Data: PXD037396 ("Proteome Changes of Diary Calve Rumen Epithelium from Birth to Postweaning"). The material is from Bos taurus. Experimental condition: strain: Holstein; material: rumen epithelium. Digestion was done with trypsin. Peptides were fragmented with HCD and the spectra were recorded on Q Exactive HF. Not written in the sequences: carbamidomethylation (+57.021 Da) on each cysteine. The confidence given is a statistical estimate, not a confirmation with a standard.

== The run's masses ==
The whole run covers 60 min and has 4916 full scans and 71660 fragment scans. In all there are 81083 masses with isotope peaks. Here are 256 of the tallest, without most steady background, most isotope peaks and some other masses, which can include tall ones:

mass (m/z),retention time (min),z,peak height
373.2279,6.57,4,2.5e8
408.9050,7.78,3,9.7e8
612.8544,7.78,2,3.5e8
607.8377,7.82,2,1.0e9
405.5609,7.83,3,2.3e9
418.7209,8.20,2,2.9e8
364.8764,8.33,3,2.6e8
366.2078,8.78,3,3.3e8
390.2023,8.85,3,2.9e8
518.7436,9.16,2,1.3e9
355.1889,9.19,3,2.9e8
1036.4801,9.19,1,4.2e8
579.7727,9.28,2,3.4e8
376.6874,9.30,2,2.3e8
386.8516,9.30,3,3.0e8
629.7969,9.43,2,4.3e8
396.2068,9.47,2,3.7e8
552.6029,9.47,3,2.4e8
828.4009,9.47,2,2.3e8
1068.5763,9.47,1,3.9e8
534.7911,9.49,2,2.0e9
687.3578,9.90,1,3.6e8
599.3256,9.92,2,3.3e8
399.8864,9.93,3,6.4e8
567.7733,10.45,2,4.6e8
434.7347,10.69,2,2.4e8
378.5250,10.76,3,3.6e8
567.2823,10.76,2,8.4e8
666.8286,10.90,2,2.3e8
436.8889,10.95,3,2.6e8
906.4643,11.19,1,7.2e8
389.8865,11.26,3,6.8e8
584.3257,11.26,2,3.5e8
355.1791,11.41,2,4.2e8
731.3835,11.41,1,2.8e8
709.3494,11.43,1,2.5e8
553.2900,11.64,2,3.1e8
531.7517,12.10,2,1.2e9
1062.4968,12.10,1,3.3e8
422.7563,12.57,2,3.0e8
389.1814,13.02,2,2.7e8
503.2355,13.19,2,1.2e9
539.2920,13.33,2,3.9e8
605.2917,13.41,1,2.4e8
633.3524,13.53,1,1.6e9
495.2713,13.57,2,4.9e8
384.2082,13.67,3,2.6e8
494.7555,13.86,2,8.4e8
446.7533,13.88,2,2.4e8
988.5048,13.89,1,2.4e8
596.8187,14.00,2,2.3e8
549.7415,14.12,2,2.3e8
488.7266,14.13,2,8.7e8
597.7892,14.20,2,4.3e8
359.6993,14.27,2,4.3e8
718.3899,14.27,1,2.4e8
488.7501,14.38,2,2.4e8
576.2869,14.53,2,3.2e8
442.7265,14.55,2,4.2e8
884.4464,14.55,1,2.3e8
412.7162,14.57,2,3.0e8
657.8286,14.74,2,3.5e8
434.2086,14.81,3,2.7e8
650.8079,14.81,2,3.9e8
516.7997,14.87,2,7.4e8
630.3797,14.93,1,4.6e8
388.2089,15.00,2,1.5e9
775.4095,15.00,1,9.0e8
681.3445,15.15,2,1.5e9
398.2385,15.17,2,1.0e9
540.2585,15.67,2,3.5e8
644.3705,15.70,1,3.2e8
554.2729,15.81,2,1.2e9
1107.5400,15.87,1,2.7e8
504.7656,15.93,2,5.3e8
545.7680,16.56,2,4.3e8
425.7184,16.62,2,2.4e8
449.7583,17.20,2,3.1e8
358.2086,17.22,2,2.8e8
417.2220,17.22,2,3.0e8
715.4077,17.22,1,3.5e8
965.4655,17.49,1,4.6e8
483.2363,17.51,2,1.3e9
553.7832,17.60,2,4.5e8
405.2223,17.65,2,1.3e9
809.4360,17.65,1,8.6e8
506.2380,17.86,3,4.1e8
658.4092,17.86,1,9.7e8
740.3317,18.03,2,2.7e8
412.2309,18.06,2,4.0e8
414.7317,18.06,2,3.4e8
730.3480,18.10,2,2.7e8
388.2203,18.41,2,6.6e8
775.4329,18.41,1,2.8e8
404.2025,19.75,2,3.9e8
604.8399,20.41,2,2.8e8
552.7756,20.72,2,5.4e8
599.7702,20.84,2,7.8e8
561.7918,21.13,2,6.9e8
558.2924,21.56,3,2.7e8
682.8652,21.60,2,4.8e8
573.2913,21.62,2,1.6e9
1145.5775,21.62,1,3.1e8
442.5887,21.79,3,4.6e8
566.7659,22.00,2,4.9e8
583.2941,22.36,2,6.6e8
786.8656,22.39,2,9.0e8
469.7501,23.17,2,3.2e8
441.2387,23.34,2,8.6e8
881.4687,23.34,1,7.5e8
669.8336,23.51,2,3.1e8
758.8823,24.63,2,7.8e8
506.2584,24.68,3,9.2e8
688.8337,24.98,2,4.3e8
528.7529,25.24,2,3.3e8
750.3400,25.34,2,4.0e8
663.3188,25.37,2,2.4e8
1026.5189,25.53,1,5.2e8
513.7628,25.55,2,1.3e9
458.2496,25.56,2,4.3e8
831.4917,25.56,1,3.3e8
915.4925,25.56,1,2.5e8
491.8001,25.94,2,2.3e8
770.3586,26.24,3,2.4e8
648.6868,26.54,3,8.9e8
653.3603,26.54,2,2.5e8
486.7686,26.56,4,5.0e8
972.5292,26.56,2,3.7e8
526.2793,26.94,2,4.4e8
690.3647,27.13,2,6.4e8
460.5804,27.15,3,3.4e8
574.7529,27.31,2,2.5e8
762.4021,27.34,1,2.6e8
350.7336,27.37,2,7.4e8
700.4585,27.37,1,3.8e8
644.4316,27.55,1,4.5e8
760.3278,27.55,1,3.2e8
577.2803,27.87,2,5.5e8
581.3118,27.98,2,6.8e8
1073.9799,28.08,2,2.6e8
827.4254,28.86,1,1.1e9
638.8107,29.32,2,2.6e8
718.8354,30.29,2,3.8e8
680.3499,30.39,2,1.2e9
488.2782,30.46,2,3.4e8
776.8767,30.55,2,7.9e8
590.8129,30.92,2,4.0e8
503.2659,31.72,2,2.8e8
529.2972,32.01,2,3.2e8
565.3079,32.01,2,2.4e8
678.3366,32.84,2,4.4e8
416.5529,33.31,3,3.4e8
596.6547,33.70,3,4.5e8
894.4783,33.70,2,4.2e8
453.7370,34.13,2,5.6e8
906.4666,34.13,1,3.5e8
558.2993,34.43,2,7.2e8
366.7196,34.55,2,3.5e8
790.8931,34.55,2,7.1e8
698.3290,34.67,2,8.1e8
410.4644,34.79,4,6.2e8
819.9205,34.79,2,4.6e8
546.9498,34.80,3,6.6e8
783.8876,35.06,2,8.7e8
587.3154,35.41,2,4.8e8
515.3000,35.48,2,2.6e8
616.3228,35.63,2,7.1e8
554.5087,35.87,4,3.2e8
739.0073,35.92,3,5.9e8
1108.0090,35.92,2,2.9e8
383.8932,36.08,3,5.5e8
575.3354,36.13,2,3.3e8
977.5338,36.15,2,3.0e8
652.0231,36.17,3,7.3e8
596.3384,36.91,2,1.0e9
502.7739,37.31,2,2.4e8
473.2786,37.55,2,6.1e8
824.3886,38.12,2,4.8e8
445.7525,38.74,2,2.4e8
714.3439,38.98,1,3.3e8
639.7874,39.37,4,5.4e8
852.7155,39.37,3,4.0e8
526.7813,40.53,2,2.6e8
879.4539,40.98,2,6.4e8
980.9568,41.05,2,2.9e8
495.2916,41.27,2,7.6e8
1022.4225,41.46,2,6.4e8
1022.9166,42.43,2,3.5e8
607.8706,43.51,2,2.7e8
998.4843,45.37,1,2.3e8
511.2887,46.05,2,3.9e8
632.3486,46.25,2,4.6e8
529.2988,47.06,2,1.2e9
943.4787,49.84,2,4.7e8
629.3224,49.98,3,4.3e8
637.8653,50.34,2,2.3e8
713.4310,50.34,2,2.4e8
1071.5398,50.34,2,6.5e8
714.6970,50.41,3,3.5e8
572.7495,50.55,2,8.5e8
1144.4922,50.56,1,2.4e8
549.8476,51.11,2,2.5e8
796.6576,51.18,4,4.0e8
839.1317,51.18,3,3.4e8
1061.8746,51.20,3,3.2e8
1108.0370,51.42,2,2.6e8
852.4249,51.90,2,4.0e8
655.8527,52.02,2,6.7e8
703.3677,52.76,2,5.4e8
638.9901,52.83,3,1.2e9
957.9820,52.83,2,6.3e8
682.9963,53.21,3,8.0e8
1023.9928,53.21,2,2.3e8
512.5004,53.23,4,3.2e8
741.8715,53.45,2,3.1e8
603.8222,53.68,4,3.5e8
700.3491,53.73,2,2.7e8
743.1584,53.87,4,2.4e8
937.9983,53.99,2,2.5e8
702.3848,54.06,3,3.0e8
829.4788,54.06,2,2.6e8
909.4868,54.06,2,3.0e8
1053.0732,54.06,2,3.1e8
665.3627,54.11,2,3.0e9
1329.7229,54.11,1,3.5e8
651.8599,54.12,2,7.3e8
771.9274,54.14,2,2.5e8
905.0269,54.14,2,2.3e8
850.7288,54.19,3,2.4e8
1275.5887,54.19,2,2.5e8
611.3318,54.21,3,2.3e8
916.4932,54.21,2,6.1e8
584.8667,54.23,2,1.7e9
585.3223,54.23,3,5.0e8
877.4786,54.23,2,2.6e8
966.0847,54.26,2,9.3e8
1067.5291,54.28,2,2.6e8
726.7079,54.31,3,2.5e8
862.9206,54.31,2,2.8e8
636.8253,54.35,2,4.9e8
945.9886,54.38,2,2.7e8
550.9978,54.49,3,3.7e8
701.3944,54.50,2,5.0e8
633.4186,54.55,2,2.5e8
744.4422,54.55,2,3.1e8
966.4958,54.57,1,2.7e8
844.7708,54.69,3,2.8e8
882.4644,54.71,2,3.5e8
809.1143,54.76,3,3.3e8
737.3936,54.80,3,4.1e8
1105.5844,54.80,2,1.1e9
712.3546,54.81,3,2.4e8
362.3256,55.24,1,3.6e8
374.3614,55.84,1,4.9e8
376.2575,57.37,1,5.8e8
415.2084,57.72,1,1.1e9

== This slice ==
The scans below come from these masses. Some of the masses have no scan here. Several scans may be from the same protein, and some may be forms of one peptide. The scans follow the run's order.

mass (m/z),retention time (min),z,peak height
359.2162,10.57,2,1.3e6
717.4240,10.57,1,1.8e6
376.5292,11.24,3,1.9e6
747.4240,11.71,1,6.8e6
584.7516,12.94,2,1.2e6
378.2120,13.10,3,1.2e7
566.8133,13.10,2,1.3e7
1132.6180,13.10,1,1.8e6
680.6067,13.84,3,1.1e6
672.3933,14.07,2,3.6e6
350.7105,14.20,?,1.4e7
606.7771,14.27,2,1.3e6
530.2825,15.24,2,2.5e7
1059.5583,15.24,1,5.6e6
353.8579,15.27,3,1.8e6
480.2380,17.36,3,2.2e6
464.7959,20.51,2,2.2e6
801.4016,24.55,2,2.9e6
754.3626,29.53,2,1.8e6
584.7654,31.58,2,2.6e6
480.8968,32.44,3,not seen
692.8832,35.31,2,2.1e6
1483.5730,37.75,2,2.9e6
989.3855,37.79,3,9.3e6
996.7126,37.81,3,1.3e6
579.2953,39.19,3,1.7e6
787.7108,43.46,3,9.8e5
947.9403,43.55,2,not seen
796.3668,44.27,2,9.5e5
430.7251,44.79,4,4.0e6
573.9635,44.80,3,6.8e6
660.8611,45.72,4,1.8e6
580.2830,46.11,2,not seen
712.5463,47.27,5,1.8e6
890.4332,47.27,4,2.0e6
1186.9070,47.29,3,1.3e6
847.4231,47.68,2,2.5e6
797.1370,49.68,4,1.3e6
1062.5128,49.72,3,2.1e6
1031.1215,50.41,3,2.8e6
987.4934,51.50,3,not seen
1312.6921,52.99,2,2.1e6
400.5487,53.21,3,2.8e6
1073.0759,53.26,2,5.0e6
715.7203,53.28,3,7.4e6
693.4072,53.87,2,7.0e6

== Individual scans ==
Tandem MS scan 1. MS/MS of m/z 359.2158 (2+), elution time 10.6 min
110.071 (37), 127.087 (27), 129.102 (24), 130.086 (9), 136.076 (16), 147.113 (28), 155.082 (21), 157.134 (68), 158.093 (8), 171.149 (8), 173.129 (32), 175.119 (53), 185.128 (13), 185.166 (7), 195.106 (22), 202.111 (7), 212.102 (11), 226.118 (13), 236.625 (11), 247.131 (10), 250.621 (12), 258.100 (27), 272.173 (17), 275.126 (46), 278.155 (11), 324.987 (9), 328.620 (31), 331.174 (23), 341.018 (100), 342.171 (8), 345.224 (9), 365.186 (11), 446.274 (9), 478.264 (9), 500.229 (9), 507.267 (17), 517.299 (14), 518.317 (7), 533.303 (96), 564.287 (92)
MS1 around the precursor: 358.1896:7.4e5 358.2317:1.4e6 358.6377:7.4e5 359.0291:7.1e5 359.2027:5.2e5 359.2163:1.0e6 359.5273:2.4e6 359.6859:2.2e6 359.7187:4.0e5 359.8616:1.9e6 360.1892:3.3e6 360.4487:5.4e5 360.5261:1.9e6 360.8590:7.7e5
Labelled peaks:
- 175.119: y1
- 345.224: y3
- 446.274: y4
- 533.303: y5
- 185.128: b2
- 158.093: y1-NH3
- 157.134: a2
Putative IDs:
- AISTAVR	95%

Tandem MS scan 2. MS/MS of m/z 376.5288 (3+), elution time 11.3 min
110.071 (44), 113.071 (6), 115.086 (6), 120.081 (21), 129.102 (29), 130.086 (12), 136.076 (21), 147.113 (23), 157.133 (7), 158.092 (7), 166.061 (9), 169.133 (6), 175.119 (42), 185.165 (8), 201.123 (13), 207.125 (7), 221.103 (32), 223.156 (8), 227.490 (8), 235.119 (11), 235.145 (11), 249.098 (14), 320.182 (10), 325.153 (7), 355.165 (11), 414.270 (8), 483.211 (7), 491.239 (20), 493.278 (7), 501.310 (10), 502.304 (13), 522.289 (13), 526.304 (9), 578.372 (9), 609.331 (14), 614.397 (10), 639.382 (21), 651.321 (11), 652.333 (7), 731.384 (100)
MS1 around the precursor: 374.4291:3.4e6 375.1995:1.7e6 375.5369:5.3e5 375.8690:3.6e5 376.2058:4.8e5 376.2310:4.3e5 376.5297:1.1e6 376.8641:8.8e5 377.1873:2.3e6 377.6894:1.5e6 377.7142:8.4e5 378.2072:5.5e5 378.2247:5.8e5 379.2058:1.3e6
Labelled peaks:
- 147.113: y1
- 249.098: b2
- 483.211: b4
- 491.239: b8 2+
- 129.102: y1-H2O
- 130.086: y1-NH3
- 221.103: a2
- 110.071: Imm-H
- 120.081: Imm-F
Putative IDs:
- [-17.0265]-QHPHFLTHK	90%

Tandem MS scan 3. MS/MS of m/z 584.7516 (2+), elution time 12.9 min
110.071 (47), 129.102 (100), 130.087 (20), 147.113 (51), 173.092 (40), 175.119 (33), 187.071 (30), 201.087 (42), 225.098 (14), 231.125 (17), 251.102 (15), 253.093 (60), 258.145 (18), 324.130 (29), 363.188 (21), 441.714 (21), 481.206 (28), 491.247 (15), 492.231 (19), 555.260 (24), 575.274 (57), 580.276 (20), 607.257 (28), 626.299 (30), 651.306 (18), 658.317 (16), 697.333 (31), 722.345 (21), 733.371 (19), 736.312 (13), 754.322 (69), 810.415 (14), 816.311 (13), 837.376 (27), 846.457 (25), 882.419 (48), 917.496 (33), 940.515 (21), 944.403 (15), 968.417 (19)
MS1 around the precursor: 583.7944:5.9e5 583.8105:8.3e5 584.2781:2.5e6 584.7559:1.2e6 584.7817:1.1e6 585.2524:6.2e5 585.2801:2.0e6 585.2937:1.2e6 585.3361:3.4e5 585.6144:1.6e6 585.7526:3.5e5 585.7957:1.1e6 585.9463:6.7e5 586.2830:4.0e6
Labelled peaks:
- 147.113: y1
- 481.206: y4
- 580.276: y5
- 651.306: y6
- 722.345: y7
- 837.376: y8
- 968.417: y9
- 201.087: b2
- 129.102: y1-H2O
- 130.087: y1-NH3
- 173.092: a2
- 258.145: int AVS
Putative IDs:
- AEMDAAVSSCK	99%

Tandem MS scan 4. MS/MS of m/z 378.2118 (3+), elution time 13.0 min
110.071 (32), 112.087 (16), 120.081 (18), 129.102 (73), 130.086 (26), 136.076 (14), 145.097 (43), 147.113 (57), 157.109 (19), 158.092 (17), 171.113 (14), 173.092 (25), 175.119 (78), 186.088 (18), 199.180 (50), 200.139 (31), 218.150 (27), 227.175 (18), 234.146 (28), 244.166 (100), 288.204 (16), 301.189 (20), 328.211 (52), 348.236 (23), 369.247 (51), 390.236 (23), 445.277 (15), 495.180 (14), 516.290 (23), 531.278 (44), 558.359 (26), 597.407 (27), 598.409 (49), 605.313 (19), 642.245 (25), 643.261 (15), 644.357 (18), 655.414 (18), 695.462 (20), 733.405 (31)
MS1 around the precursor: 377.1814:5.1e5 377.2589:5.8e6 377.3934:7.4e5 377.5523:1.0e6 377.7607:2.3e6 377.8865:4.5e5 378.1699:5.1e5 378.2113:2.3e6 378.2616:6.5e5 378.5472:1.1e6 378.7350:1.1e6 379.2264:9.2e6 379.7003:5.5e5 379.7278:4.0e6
Labelled peaks:
- 147.113: y1
- 234.146: y2
- 605.313: y5
- 733.405: y6
- 516.290: y9 2+
- 173.092: b2
- 129.102: y1-H2O
- 130.086: y1-NH3
- 145.097: a2
Putative IDs:
- TANLKEEISK	99%

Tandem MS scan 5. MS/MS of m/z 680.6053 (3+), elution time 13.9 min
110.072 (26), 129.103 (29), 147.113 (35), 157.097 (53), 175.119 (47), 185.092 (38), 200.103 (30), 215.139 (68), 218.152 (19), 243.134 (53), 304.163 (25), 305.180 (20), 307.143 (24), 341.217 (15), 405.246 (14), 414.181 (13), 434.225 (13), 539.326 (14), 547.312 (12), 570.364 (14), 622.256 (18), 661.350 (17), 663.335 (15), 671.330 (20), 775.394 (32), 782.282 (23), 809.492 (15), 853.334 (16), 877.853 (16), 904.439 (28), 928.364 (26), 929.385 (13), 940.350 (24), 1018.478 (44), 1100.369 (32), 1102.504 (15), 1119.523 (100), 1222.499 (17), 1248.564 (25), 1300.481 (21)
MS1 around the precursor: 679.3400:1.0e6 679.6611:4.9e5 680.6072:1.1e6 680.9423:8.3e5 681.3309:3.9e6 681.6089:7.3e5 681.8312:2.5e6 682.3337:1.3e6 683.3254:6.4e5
Labelled peaks:
- 147.113: y1
- 307.143: y2
- 622.256: y5
- 782.282: y6
- 853.334: y7
- 940.350: y8
- 1100.369: y9
- 1300.481: y11
- 877.853: y15 2+
- 928.364: y16 2+
- 185.092: b2
- 414.181: b8 2+
- 129.103: y1-H2O
- 157.097: a2
- 110.072: Imm-H
Putative IDs:
- SPTSETHSICSACDEACK	99%
Probably co-isolated: IETNENNLESAK, 2+, precursor 681.33. Ions: y2 218.152, b2 243.134, y3 305.180, y4 434.225, y5 547.312, y6 661.350, y7 775.394, y8 904.439, y9 1018.478, y10 1119.523, y11 1248.564

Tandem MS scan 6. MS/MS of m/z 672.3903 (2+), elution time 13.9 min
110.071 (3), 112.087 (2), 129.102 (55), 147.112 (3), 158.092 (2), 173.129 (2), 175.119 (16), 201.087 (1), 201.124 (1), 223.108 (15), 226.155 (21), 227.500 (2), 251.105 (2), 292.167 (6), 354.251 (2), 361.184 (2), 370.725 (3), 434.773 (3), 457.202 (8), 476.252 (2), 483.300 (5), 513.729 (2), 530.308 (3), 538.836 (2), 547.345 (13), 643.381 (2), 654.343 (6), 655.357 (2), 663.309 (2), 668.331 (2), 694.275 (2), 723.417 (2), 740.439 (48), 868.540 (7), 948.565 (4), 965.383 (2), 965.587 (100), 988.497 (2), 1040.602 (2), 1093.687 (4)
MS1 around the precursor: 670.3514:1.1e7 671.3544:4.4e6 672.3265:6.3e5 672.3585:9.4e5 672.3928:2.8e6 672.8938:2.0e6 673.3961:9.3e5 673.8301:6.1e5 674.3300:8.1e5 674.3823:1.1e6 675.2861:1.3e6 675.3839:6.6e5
Labelled peaks:
- 175.119: y1
- 530.308: y5
- 643.381: y6
- 740.439: y7
- 370.725: y7 2+
- 868.540: y8
- 434.773: y8 2+
- 965.587: y9
- 483.300: y9 2+
- 1093.687: y10
- 547.345: y10 2+
- 251.105: b2
- 476.252: b4
- 158.092: y1-NH3
- 723.417: y7-NH3
- 948.565: y9-NH3
- 538.836: y10-NH3 2+
- 361.184: b3-H2O
- 223.108: a2
- 226.155: int KP
- 292.167: int YK
- 354.251: int KPK
- 112.087: Imm-R-NH3
Putative IDs:
- SYKPKPIGNLAR	99%

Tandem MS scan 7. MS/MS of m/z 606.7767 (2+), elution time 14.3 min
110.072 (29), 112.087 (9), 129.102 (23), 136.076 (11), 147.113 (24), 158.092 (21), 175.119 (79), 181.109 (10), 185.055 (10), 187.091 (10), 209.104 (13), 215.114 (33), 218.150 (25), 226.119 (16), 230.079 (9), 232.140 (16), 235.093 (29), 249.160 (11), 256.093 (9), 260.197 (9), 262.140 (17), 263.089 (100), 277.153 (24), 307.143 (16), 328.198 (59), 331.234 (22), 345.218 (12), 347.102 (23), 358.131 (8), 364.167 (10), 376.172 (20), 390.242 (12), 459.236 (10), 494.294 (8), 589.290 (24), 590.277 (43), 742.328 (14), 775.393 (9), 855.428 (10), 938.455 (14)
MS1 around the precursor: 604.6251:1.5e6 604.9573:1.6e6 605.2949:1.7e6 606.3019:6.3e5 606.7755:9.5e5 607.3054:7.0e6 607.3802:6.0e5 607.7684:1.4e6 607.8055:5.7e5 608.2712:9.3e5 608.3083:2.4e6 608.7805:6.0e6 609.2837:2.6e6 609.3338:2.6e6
Labelled peaks:
- 147.113: y1
- 262.140: y2
- 742.328: y6
- 855.428: y7
- 230.079: b2
- 358.131: b3
- 129.102: y1-H2O
- 110.072: Imm-H
Putative IDs:
- NN[+0.9840]QIDHIDDK	45%
- N[+0.9840]NQIDHIDDK	30%
The site of the modification is ambiguous.

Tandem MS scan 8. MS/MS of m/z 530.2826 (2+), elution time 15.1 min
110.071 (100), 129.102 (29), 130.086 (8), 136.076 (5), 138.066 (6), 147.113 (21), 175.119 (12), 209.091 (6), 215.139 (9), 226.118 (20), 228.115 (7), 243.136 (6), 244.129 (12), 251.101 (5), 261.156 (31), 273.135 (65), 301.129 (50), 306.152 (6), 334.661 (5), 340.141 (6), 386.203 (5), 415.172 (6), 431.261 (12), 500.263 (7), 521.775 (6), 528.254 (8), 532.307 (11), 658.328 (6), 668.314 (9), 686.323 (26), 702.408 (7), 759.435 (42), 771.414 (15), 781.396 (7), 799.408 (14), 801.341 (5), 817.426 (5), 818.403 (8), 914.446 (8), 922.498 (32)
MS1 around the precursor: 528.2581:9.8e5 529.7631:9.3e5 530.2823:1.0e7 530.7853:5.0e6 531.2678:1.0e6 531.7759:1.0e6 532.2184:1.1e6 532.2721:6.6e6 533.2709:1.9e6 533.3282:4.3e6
Labelled peaks:
- 147.113: y1
- 261.156: y2
- 431.261: y4
- 532.307: y5
- 702.408: y7
- 759.435: y8
- 922.498: y9
- 301.129: b2
- 415.172: b4
- 528.254: b5
- 686.323: b7
- 799.408: b8
- 129.102: y1-H2O
- 130.086: y1-NH3
- 244.129: y2-NH3
- 340.141: b3-H2O
- 306.152: b6-H2O 2+
- 668.314: b7-H2O
- 334.661: b7-H2O 2+
- 781.396: b8-H2O
- 273.135: a2
- 500.263: a5
- 658.328: a7
- 771.414: a8
- 215.139: int LT
- 386.203: int TGLN
- 110.071: Imm-H
- 136.076: Imm-Y
Putative IDs:
- HYGGLTGLNK	99%

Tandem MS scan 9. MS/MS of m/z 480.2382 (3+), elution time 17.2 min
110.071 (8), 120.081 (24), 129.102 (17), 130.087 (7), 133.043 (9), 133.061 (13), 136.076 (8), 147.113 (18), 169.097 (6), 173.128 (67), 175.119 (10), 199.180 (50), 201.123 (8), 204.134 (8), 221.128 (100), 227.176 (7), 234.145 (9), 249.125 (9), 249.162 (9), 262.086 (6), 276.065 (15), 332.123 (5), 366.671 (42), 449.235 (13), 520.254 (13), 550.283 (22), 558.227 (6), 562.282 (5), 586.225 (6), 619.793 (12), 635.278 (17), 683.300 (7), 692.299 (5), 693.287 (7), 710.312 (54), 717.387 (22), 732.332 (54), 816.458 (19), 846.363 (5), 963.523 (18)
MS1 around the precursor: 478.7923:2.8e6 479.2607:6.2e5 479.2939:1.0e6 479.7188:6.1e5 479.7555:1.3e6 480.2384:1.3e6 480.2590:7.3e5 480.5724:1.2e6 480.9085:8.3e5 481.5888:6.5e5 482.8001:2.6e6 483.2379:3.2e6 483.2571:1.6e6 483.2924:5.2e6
Labelled peaks:
- 147.113: y1
- 717.387: y6
- 816.458: y7
- 963.523: y8
- 562.282: y9 2+
- 619.793: y10 2+
- 201.123: b2
- 129.102: y1-H2O
- 130.087: y1-NH3
- 173.128: a2
- 120.081: Imm-F
- 133.043: Imm-C(cam)
Putative IDs:
- TVDCFVSRPTEK	99%

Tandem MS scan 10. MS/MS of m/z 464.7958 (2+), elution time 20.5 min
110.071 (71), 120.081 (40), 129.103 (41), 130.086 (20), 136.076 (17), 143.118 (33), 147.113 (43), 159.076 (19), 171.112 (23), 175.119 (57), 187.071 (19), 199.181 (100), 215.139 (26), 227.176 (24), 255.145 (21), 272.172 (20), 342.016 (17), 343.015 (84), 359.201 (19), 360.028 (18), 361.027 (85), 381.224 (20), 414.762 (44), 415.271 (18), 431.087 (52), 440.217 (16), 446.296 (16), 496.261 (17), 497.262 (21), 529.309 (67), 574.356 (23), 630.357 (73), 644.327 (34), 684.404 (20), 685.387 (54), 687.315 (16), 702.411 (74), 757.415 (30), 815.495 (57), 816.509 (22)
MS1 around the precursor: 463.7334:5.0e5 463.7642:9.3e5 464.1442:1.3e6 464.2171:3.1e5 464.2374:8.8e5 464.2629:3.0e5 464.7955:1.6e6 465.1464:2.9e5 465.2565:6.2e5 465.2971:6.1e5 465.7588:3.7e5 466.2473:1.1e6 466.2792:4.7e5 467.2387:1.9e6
Labelled peaks:
- 147.113: y1
- 446.296: y4
- 574.356: y5
- 702.411: y6
- 815.495: y7
- 227.176: b2
- 129.103: y1-H2O
- 130.086: y1-NH3
- 215.139: y4-NH3 2+
- 684.404: y6-H2O
- 685.387: y6-NH3
- 199.181: a2
Putative IDs:
- ILQQSIVK	99%

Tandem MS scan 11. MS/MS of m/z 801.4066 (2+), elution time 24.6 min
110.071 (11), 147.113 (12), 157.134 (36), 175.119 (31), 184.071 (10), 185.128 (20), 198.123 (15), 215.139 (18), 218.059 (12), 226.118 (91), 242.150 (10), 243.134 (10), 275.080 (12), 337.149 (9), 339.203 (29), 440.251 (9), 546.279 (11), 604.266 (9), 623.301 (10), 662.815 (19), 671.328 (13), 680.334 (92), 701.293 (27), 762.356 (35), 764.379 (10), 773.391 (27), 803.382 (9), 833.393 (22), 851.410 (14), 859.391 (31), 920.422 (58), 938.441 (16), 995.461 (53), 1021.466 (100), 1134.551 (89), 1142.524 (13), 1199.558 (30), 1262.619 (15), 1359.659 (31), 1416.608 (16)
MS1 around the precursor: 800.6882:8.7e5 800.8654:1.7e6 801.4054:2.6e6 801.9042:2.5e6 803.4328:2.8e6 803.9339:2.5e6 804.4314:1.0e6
Labelled peaks:
- 175.119: y1
- 546.279: y4
- 762.356: y6
- 833.393: y7
- 920.422: y8
- 1021.466: y9
- 1134.551: y10
- 1262.619: y11
- 1359.659: y12
- 680.334: y12 2+
- 243.134: b2
- 623.301: y11-NH3 2+
- 671.328: y12-H2O 2+
- 215.139: a2
- 198.123: int PQ-CO
- 226.118: int PQ
- 242.150: int QL
- 339.203: int PQL
- 440.251: int PQLT
- 110.071: Imm-H
Putative IDs:
- LEPQLTSASEYAHR	90%

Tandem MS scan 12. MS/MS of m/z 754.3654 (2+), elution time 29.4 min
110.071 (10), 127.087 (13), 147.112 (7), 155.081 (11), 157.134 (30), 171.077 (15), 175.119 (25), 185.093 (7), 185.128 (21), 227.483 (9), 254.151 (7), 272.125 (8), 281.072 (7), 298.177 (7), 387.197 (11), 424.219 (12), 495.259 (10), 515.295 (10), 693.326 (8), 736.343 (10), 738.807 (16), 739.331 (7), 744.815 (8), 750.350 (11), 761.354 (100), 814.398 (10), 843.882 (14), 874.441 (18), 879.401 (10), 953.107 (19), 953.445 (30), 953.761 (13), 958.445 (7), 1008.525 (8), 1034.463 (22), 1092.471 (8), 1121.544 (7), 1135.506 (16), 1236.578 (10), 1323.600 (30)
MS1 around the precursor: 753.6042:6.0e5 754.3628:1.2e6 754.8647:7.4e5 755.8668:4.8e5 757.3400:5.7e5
Labelled peaks:
- 175.119: y1
- 387.197: y3
- 761.354: y6
- 874.441: y7
- 1034.463: y8
- 1135.506: y9
- 1236.578: y10
- 1323.600: y11
- 185.128: b2
- 1121.544: b10
- 254.151: b3-H2O
- 157.134: a2
Putative IDs:
- AISTTCIPNYPDR	99%

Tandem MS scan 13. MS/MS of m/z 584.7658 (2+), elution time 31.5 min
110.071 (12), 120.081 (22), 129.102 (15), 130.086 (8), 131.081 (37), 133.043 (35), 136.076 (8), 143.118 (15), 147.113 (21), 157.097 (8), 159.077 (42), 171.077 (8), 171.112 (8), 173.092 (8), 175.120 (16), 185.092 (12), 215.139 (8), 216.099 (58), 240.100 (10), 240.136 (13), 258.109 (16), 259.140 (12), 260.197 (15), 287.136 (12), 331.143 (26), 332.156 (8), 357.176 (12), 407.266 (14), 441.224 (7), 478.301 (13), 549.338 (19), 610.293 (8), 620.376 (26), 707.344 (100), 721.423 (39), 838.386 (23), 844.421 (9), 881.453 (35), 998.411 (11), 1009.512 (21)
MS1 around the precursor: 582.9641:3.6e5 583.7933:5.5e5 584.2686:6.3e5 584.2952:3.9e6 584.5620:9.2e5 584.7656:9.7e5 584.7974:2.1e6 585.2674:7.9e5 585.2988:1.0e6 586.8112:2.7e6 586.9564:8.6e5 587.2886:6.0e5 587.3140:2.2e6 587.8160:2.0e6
Labelled peaks:
- 175.120: y1
- 610.293: y6
- 707.344: y7
- 838.386: y8
- 998.411: y9
- 171.112: b2
- 331.143: b3
- 143.118: a2
- 120.081: Imm-F
- 133.043: Imm-C(cam)
Putative IDs:
- GLCMPSGGFSR	99%

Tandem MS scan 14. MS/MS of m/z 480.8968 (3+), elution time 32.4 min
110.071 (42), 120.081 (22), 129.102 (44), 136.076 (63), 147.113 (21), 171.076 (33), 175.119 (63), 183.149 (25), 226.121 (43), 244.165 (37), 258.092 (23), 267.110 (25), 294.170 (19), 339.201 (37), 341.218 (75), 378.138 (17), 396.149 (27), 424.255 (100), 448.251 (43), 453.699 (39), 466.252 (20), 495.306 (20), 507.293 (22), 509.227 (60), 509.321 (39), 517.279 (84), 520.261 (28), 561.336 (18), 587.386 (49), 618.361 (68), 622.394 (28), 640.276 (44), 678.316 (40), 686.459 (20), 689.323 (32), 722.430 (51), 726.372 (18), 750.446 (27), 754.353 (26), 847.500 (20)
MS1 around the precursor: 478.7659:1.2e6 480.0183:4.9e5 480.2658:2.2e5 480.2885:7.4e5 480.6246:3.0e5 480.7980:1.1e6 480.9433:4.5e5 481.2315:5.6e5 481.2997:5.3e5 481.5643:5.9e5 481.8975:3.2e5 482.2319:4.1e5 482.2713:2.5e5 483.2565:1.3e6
Labelled peaks:
- 175.119: y1
- 520.261: b4
- 640.276: b5-NH3
- 110.071: Imm-H
- 120.081: Imm-F
Putative IDs:
- QFPFHEM[+15.9949]FVSR	50%
Probably co-isolated: LPQLPAPPK, 2+, precursor 480.80. Ions: y1 147.113, y2 244.165, b3 339.201, y3 341.218, y6 622.394, y7 750.446, y8 847.500

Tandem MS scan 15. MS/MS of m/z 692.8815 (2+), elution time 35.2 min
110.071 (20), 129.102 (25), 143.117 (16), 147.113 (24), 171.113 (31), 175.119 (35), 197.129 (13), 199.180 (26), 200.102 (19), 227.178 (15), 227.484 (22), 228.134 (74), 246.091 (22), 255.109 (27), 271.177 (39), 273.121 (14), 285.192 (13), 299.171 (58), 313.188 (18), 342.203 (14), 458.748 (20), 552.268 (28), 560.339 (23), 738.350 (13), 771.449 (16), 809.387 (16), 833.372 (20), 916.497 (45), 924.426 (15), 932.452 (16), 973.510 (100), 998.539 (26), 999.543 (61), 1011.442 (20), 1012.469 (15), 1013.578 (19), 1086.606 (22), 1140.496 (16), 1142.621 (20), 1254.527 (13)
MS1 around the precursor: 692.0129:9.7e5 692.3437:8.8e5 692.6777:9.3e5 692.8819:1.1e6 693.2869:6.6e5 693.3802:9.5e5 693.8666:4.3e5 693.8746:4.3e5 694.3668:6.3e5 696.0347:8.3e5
Labelled peaks:
- 147.113: y1
- 560.339: y5
- 916.497: y8
- 458.748: y8 2+
- 973.510: y9
- 1086.606: y10
- 171.113: b2
- 228.134: b3
- 299.171: b4
- 129.102: y1-H2O
- 143.117: a2
- 271.177: a4
- 200.102: int AGA
- 313.188: int AGAI
Putative IDs:
- VAGAIGPCVSLNVK	99%
Probably co-isolated: MNESDAWFEEK, 2+, precursor 693.29. Ions: b2 246.091, y4 552.268, y5 738.350, y6 809.387, y8 1011.442, y10 1254.527

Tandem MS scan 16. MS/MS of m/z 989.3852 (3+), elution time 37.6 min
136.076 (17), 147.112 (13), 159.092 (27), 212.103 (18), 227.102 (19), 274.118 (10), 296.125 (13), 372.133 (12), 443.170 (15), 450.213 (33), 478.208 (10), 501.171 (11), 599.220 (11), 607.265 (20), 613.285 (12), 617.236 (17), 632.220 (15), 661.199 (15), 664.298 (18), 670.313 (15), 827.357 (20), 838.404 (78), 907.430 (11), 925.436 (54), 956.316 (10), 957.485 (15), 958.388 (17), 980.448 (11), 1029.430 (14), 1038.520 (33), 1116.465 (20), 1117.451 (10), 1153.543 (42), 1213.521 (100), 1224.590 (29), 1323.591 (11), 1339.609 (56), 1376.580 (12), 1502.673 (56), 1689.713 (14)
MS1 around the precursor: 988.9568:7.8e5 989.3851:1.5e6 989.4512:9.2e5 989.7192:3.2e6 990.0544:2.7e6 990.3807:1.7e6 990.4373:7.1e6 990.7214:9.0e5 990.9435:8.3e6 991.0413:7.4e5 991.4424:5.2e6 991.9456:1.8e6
Labelled peaks:
- 147.112: y1
- 664.298: y5
- 827.357: y6
- 958.388: y7
- 1029.430: y8
- 1116.465: y9
- 1213.521: y10
- 607.265: y10 2+
- 1376.580: y11
- 1689.713: y14
- 617.236: b6
- 599.220: b6-H2O
- 372.133: int PNC
- 443.170: int PNCA
- 501.171: int PECN
- 136.076: Imm-Y
Putative IDs:
- SSPNCAPECNCPESYPSAMYCDELK	90%

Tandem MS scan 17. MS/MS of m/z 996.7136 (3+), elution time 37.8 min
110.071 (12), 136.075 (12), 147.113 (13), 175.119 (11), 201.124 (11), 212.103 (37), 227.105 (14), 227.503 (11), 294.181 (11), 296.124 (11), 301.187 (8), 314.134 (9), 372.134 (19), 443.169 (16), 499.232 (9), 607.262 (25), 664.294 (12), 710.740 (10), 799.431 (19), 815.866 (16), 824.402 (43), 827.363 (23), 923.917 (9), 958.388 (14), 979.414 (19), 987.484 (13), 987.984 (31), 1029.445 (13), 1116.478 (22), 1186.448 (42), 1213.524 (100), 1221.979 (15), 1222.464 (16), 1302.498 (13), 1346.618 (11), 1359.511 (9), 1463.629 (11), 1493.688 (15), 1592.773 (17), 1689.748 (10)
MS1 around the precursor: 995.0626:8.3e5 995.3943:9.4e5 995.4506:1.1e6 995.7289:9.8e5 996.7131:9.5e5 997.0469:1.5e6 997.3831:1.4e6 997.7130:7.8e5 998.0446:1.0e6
Labelled peaks:
- 147.113: y1
- 664.294: y5
- 827.363: y6
- 958.388: y7
- 1029.445: y8
- 1116.478: y9
- 1213.524: y10
- 607.262: y10 2+
- 1463.629: y12
- 1186.448: y19 2+
- 1221.979: y20 2+
- 212.103: int PN
- 227.105: int PE
- 372.134: int PNC
- 443.169: int PNCA
- 136.075: Imm-Y
Putative IDs:
- SSPNCAPECNCPESYPSAMYCDELK with a sodium ion in place of a proton (+21.982 Da); the site is not settled	40%

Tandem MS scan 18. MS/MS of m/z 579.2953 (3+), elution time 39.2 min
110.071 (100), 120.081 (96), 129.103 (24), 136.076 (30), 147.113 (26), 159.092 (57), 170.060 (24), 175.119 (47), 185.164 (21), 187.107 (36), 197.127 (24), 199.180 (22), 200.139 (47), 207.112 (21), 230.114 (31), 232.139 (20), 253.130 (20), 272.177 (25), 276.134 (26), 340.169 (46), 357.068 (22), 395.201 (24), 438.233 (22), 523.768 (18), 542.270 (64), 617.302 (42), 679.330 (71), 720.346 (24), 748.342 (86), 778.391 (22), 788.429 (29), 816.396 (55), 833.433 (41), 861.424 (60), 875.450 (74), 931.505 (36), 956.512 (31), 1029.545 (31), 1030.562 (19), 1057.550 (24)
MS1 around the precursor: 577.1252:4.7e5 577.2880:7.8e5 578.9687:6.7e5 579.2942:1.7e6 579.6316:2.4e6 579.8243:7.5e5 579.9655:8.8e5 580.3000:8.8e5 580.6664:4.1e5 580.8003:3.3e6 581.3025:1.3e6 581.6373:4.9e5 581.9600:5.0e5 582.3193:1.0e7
Labelled peaks: no assignments
Putative IDs: none found

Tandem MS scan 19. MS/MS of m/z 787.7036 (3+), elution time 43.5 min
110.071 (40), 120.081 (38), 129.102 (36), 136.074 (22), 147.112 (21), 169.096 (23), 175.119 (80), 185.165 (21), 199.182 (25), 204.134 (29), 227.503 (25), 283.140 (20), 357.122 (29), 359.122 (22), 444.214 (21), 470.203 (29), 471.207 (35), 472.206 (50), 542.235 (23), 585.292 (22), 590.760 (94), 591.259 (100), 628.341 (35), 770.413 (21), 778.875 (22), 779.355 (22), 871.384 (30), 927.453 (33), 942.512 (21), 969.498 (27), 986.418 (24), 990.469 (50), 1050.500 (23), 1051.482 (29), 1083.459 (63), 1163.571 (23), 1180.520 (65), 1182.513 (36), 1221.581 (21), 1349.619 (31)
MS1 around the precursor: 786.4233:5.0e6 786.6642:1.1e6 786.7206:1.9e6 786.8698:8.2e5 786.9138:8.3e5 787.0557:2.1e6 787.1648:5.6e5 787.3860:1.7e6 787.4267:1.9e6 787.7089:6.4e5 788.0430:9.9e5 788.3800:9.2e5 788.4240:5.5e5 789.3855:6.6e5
Labelled peaks:
- 175.119: y1
- 871.384: y6
- 986.418: y7
- 1083.459: y8
- 542.235: y8 2+
- 1180.520: y9
- 590.760: y9 2+
- 1050.500: b10-H2O
- 1051.482: b10-NH3
- 1163.571: b11-H2O
- 110.071: Imm-H
- 136.074: Imm-Y
- 591.259: y9 2+ isotope
Putative IDs:
- LDGN[+0.9840]HITQTSLPPDMYECLR	50%
- LDGNHITQTSLPPDMYECLR at M+1	20%
- LDGNHITQ[+0.9840]TSLPPDMYECLR	10%

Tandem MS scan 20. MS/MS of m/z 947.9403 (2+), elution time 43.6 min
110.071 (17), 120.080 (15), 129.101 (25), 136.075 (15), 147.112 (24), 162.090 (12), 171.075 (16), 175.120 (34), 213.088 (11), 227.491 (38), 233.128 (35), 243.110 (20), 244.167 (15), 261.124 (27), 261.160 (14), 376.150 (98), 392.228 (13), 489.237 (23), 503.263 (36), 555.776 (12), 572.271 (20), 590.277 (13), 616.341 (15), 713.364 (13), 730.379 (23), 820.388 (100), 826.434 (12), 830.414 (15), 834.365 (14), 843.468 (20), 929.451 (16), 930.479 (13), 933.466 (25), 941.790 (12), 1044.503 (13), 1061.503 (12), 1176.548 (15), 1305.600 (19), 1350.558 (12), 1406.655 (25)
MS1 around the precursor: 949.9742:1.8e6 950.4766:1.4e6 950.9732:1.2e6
Labelled peaks:
- 147.112: y1
- 820.388: y7
- 933.466: y8
- 1176.548: y10
- 1305.600: y11
- 1406.655: y12
- 261.124: b2
- 376.150: b3
- 489.237: b4
- 590.277: b5
- 834.365: b7
- 129.101: y1-H2O
- 1044.503: y9-NH3
- 243.110: b2-H2O
- 572.271: b5-H2O
- 162.090: a1
- 233.128: a2
- 136.075: Imm-Y
Putative IDs:
- [+26.0157]-YADLTEDQLPSCESLK	85%

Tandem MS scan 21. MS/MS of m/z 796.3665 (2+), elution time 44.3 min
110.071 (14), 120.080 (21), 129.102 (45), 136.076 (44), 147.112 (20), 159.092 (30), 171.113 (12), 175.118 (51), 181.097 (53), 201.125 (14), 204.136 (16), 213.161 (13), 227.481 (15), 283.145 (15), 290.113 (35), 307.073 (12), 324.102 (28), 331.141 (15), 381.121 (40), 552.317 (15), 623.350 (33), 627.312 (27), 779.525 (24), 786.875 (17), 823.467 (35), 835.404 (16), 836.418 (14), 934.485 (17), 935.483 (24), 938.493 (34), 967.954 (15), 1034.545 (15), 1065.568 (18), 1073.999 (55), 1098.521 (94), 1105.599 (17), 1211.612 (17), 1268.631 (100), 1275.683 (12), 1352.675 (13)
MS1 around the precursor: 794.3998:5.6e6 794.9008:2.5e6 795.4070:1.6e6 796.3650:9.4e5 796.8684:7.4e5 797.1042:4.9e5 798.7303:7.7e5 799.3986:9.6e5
Labelled peaks:
- 175.118: y1
- 552.317: y4
- 623.350: y5
- 823.467: y7
- 938.493: y8
- 1098.521: y9
- 1211.612: y10
- 1268.631: y11
- 324.102: b2
- 381.121: b3
- 171.113: int GL
- 201.125: int SI
- 331.141: int CGL
- 136.076: Imm-Y
Putative IDs:
- YCGLCDSIATIYR	99%

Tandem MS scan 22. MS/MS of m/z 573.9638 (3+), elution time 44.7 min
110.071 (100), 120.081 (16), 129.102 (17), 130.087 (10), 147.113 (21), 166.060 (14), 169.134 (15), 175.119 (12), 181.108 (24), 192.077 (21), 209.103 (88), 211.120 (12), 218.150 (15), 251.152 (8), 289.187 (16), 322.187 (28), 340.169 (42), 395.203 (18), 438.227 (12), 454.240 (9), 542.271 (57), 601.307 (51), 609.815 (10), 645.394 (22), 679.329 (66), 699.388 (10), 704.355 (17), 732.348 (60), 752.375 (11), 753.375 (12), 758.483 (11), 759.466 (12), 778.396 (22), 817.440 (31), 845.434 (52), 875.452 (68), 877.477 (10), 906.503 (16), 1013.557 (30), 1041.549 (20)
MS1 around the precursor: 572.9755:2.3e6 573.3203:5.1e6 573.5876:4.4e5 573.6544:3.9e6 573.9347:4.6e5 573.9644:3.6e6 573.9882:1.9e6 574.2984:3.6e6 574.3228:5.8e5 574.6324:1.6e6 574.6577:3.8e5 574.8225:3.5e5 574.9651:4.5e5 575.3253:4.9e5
Labelled peaks:
- 175.119: y1
- 395.203: y3
- 542.271: y4
- 679.329: y5
- 340.169: y5 2+
- 778.396: y6
- 875.452: y7
- 438.227: y7 2+
- 454.240: b4
- 601.307: b5
- 732.348: b6
- 845.434: b7
- 1041.549: b9
- 211.120: b2-NH3
- 704.355: a6
- 817.440: a7
- 1013.557: a9
- 110.071: Imm-H
- 120.081: Imm-F
Putative IDs:
- ARPEFMLPVHFYGR	99%
Probably co-isolated: AHLLADMAHISGLVAAK, 3+, precursor 573.32. Ions: y1 147.113, b2 209.103, y2 218.150, y3 289.187, b3 322.187, y7 645.394, b7 752.375

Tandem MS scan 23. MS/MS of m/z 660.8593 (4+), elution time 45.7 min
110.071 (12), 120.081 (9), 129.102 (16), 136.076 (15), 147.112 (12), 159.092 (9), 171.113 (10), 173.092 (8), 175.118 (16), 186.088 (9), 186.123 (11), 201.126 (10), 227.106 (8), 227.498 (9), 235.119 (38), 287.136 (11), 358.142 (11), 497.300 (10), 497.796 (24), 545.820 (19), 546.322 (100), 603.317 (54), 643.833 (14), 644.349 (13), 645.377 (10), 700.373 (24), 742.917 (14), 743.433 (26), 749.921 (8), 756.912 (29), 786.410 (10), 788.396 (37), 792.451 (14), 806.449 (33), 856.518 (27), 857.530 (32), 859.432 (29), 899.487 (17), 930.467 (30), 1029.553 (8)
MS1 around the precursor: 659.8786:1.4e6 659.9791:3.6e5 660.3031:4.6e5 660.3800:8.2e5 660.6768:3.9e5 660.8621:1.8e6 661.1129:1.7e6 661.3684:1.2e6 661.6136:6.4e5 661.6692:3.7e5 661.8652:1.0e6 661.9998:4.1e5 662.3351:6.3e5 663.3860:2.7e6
Labelled peaks:
- 147.112: y1
- 603.317: y5
- 788.396: y7
- 859.432: y8
- 930.467: y9
- 1029.553: y10
- 173.092: b2
- 287.136: b3
- 786.410: b7
- 899.487: b8
- 643.833: b12 2+
- 700.373: b13 2+
- 756.912: b14 2+
- 806.449: b15 2+
- 129.102: y1-H2O
- 358.142: int PEM
Putative IDs:
- TANLKEEISKGDILVVAAGQPEMVK	99%

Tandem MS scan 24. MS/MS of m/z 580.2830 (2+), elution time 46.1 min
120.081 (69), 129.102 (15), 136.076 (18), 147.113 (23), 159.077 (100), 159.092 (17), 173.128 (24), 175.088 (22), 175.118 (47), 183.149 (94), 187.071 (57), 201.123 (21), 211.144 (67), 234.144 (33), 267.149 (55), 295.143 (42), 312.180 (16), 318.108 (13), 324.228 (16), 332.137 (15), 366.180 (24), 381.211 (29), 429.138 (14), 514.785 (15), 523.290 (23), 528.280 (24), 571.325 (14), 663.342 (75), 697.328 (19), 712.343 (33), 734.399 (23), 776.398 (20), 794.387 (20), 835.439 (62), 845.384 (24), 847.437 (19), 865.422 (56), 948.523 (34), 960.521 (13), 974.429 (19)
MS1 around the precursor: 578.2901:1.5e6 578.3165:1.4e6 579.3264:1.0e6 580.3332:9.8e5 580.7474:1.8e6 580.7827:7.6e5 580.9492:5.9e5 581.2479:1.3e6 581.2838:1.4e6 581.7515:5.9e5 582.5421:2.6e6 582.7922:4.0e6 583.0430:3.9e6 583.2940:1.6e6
Labelled peaks:
- 175.118: y1
- 663.342: y5
- 794.387: y6
- 865.422: y7
- 295.143: b2
- 366.180: b3
- 267.149: a2
- 120.081: Imm-F
- 136.076: Imm-Y
Putative IDs:
- FFAMPYVER	99%
Probably co-isolated: SLLAWQSLSR, 2+, precursor 580.83. Ions: b2 201.123, b5 571.325, y6 776.398, y7 847.437, y8 960.521

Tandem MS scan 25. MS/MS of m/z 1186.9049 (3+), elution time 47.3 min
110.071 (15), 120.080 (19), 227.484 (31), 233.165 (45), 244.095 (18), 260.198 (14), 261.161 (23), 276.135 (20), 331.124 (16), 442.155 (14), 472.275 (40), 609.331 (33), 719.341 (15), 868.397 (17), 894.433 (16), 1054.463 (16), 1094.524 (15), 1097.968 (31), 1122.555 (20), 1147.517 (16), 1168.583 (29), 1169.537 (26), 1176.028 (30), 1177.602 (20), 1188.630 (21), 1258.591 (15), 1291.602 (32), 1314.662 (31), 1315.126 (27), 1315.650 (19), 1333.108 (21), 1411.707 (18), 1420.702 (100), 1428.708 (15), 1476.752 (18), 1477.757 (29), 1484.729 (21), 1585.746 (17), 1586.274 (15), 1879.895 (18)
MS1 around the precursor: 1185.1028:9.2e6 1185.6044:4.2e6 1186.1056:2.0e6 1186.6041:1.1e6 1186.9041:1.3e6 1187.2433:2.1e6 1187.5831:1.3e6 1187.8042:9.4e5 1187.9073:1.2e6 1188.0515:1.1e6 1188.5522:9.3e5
Labelled peaks:
- 260.198: y2
- 472.275: y4
- 609.331: y5
- 1258.591: y10
- 1428.708: y12
- 1879.895: y16
- 1314.662: y23 2+
- 1420.702: y25 2+
- 1484.729: y27 2+
- 1585.746: y29 2+
- 261.161: b2
- 719.341: b7
- 1411.707: b14-H2O
- 233.165: a2
- 244.095: int QD
- 276.135: int FQ
- 331.124: int QDS
- 110.071: Imm-H
- 120.080: Imm-F
Putative IDs:
- LFQDSGAPDGTLNIIHGQHEAVNFICDHPDIK	90%

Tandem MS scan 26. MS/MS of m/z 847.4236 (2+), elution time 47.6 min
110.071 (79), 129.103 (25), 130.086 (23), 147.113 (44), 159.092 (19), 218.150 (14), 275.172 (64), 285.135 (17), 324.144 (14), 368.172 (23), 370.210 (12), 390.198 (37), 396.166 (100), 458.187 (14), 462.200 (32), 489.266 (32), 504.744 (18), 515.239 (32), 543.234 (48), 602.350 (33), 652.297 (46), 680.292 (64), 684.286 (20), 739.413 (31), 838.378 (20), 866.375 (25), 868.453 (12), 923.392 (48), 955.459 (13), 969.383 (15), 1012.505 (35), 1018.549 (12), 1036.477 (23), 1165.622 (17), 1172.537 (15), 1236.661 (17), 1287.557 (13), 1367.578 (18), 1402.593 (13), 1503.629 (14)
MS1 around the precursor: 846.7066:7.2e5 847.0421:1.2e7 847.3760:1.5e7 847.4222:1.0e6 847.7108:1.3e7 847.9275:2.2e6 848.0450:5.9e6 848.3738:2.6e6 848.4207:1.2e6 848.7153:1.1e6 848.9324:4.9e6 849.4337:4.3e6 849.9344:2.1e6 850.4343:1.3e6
Labelled peaks:
- 1018.549: y9
- 1165.622: y10
- 1236.661: y11
- 458.187: b4
Putative IDs:
- [+42.0106]-TDQAAFDTNIVTVTR	60%

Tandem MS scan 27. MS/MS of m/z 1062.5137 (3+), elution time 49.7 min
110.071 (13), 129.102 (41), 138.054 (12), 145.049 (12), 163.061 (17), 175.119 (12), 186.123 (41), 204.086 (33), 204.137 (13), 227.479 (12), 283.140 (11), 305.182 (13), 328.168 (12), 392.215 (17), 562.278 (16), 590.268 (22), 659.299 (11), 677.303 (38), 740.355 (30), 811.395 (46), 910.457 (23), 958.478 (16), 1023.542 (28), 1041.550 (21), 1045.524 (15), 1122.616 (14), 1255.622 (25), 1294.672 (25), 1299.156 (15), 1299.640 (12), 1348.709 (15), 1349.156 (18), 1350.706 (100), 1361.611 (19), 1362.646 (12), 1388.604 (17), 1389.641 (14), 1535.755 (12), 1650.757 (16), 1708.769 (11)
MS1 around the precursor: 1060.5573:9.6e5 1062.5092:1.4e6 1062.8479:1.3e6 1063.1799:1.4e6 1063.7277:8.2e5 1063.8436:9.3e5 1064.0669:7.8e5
Labelled peaks:
- 204.137: y2
- 305.182: y3
- 392.215: y4
- 740.355: y7
- 811.395: y8
- 910.457: y9
- 1023.542: y10
- 1122.616: y11
- 1350.706: y13
- 590.268: b5
- 677.303: b6
- 958.478: b9
- 1388.604: b13
- 129.102: y1-H2O
- 186.123: y2-H2O
- 659.299: b6-H2O
- 562.278: a5
- 328.168: int PMV
- 110.071: Imm-H
Putative IDs:
- FGTFHSPALEDADFDGKPMVLVAGQYSTGK	90%

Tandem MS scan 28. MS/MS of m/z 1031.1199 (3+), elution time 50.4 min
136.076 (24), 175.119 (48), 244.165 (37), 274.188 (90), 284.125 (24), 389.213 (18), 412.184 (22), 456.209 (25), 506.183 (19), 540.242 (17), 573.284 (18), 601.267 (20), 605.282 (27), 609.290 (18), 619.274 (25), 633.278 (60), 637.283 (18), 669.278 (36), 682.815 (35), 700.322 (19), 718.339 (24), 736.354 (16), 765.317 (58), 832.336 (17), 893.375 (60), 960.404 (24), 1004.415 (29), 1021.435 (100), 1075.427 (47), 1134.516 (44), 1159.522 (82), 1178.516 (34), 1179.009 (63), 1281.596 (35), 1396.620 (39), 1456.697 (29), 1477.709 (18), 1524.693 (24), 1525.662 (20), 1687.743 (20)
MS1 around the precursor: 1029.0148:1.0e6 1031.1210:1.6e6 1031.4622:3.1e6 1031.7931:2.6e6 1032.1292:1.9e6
Labelled peaks:
- 175.119: y1
- 274.188: y2
- 389.213: y3
- 605.282: y5
- 765.317: y6
- 893.375: y7
- 1021.435: y8
- 1134.516: y9
- 1281.596: y10
- 1396.620: y11
- 1524.693: y12
- 1687.743: y13
- 1178.516: y20 2+
- 637.283: b6
- 736.354: b7
- 1004.415: y8-NH3
- 506.183: b5-H2O
- 619.274: b6-H2O
- 718.339: b7-H2O
- 609.290: a6
- 284.125: int PGE
- 412.184: int PGEQ
- 540.242: int PGEQGA
- 136.076: Imm-Y
- 1179.009: y20 2+ isotope
Putative IDs:
- YDGSTIVPGEQGAEYQDFIQQCTDDVR	99%

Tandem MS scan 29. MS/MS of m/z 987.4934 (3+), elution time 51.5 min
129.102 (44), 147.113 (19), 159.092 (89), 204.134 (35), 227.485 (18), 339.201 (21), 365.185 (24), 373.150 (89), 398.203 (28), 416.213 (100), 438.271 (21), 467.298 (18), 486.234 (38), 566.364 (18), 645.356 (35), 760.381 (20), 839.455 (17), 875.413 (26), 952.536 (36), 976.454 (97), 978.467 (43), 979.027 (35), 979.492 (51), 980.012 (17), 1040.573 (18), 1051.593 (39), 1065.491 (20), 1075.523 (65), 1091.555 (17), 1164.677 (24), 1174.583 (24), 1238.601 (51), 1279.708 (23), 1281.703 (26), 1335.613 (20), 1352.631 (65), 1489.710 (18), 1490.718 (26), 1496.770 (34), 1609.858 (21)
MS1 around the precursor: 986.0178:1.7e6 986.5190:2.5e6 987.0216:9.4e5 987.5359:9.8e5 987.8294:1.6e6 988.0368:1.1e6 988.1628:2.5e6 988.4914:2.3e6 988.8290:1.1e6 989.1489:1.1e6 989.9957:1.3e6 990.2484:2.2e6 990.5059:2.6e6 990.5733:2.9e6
Labelled peaks:
- 147.113: y1
- 204.134: y2
- 373.150: b3
- 486.234: b4
- 839.455: b8
- 952.536: b9
- 1051.593: b10
- 1164.677: b11
- 1279.708: b12
- 1496.770: b14
- 1609.858: b15
- 129.102: y1-H2O
- 398.203: y4-NH3
- 339.201: int PGAI
- 438.271: int PGAIV
- 159.092: Imm-W
Putative IDs:
- GEWIKPGAIVIDCGINYVTDDTKPNGK	90%

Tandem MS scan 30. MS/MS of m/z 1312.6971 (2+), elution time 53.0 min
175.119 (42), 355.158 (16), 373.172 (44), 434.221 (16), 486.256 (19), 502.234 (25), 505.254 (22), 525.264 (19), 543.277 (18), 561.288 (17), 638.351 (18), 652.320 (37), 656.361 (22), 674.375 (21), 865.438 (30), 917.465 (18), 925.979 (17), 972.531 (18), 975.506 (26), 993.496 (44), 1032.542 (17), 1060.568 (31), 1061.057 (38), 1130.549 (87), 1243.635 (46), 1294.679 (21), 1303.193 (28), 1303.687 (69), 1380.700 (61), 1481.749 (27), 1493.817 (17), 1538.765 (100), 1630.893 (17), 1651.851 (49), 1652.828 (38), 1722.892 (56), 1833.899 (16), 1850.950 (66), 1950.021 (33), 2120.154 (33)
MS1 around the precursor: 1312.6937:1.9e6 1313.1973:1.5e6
Labelled peaks:
- 175.119: y1
- 434.221: y3
- 505.254: y4
- 652.320: y5
- 865.438: y7
- 993.496: y8
- 1130.549: y9
- 1243.635: y10
- 1380.700: y11
- 1481.749: y12
- 1538.765: y13
- 1651.851: y14
- 1722.892: y15
- 1850.950: y16
- 925.979: y16 2+
- 1950.021: y17
- 975.506: y17 2+
- 2120.154: y19
- 1060.568: y19 2+
- 561.288: b6
- 674.375: b7
- 972.531: b10
- 1493.817: b15
- 1630.893: b16
- 1833.899: y16-NH3
- 917.465: y16-NH3 2+
- 373.172: b4-H2O
- 486.256: b5-H2O
- 543.277: b6-H2O
- 656.361: b7-H2O
- 1303.193: parent-H2O 2+
- 1303.687: parent-NH3 2+
Putative IDs:
- STTTIGLVQALGTHLHQNVFACVR at M+1	99%

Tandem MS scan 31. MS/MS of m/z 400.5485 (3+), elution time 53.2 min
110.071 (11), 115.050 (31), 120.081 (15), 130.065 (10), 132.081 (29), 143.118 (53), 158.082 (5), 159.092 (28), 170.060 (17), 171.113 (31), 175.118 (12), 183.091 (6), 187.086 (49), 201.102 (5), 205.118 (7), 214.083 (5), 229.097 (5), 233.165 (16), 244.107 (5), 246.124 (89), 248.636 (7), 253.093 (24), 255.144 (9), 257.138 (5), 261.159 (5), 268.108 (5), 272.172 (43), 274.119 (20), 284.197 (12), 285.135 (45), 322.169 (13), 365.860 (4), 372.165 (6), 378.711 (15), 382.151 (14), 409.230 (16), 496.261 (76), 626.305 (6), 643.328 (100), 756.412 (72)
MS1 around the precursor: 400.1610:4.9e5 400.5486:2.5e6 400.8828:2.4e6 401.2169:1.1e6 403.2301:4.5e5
Labelled peaks:
- 175.118: y1
- 257.138: y5 2+
- 756.412: y7
- 378.711: y7 2+
- 171.113: b2
- 496.261: y5-NH3
- 143.118: a2
Putative IDs:
- AVCLRSPGPSR	85%

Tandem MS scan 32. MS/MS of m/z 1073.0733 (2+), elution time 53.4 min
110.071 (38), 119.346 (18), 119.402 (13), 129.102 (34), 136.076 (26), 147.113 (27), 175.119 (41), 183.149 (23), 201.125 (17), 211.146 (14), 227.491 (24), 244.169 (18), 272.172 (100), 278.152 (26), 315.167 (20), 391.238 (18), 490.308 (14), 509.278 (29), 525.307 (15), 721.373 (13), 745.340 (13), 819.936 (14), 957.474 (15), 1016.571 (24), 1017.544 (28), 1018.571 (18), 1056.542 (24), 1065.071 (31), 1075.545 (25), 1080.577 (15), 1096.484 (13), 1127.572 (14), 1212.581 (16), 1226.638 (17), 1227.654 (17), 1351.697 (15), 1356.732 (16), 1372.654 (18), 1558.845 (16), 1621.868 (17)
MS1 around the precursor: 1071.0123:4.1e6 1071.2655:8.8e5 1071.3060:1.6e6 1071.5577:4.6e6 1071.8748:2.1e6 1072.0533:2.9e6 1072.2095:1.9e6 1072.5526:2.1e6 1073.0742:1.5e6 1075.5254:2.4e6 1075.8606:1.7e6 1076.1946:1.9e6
Labelled peaks:
- 147.113: y1
- 278.152: y2
- 391.238: y3
- 490.308: y4
- 315.167: b3
- 525.307: b5
- 1127.572: b11
- 1226.638: b12
- 721.373: b15 2+
- 129.102: y1-H2O
Putative IDs:
- KGEPISTEDLGVSGALTVLMK	90%

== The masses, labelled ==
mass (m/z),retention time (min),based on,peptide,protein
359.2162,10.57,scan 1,AISTAVR,FBP1
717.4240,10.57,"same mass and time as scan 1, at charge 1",AISTAVR,FBP1
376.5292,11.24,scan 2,[-17.0265]-QHPHFLTHK,MYO1C
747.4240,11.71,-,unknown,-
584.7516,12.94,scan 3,AEMDAAVSSCK,ALDH6A1
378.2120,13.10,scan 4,TANLKEEISK,MTHFD1
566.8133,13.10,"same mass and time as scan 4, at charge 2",TANLKEEISK,MTHFD1
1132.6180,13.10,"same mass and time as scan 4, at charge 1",TANLKEEISK,MTHFD1
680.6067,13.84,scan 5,SPTSETHSICSACDEACK,CRELD2
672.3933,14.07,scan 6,SYKPKPIGNLAR,MTHFD1
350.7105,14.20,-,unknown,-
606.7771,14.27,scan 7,NN[+0.9840]QIDHIDDK (only a guess),"LUM, if the peptide is right"
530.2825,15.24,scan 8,HYGGLTGLNK,PGAM1 (or a close relative)
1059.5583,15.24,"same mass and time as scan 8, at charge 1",HYGGLTGLNK,PGAM1 (or a close relative)
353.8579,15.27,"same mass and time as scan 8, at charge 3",HYGGLTGLNK,PGAM1 (or a close relative)
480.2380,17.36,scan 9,TVDCFVSRPTEK,GJB2 (or a close relative)
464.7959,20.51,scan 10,ILQQSIVK,PDCL3
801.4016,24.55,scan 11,LEPQLTSASEYAHR,PLIN3
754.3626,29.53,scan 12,AISTTCIPNYPDR,a variant or close relative of PDCL3
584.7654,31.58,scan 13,GLCMPSGGFSR,KRT42
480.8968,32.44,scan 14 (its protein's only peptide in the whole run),QFPFHEM[+15.9949]FVSR (uncertain),"TBC1D10A, if the peptide is right (rests on one peptide)"
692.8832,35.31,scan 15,VAGAIGPCVSLNVK,SEC23B
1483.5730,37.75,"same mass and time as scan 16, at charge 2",SSPNCAPECNCPESYPSAMYCDELK,LUM
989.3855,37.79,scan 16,SSPNCAPECNCPESYPSAMYCDELK,LUM
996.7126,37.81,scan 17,"SSPNCAPECNCPESYPSAMYCDELK, carrying a sodium ion in place of a proton (+21.982 Da) at an undetermined site (only a guess)","LUM, if the peptide is right"
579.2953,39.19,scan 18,unknown,-
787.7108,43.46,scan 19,LDGN[+0.9840]HITQTSLPPDMYECLR (modification uncertain),LUM
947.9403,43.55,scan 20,[+26.0157]-YADLTEDQLPSCESLK,PGAM1
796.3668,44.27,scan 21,YCGLCDSIATIYR,MTCH2
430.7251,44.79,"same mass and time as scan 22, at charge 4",ARPEFMLPVHFYGR,PYGL
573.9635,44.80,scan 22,ARPEFMLPVHFYGR,PYGL
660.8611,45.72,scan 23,TANLKEEISKGDILVVAAGQPEMVK,MTHFD1
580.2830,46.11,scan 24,FFAMPYVER,MRPL47
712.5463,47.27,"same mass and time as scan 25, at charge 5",LFQDSGAPDGTLNIIHGQHEAVNFICDHPDIK,ALDH6A1
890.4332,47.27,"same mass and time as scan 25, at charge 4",LFQDSGAPDGTLNIIHGQHEAVNFICDHPDIK,ALDH6A1
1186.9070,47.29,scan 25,LFQDSGAPDGTLNIIHGQHEAVNFICDHPDIK,ALDH6A1
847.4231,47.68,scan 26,[+42.0106]-TDQAAFDTNIVTVTR (uncertain),"FBP1, if the peptide is right"
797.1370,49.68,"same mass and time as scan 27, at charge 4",FGTFHSPALEDADFDGKPMVLVAGQYSTGK,EHD2
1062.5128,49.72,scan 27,FGTFHSPALEDADFDGKPMVLVAGQYSTGK,EHD2
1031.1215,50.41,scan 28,YDGSTIVPGEQGAEYQDFIQQCTDDVR,COTL1
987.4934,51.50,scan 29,GEWIKPGAIVIDCGINYVTDDTKPNGK,MTHFD1
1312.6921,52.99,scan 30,STTTIGLVQALGTHLHQNVFACVR at M+1,MTHFD1
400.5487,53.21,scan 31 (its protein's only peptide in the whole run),AVCLRSPGPSR,REC114 (rests on one peptide)
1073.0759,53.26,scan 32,KGEPISTEDLGVSGALTVLMK,MTHFD1
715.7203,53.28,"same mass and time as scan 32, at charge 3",KGEPISTEDLGVSGALTVLMK,MTHFD1
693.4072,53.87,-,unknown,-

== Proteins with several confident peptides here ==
- Scans 3 and 25: 2 peptides of Methylmalonate-semialdehyde/malonate-semialdehyde dehydrogenase [acylating], mitochondrial (ALDH6A1, Q07536). These scans cover residues 79-89 and 226-257 of its 537 residues.
- Scans 4, 6, 23, 29, 30 and 32: 6 peptides of C-1-tetrahydrofolate synthase, cytoplasmic (MTHFD1, A4FUD0). These scans cover residues 199-250, 325-336, 387-410 and 596-616 of its 935 residues.
- Scans 8 and 20: 2 peptides of Phosphoglycerate mutase 1 (PGAM1, Q3SZ62). These scans cover residues 91-100 and 142-157 of its 254 residues. 1 of the peptides could also come from a close relative.
- Scans 10 and 12: 2 peptides of Phosducin-like protein 3 (PDCL3, Q0VCW8) or of its close relatives.
- Scans 16 and 19: 2 peptides of Lumican (LUM, Q05443). These scans cover residues 37-61 and 315-334 of its 342 residues. Scans 7 and 17 may belong here too.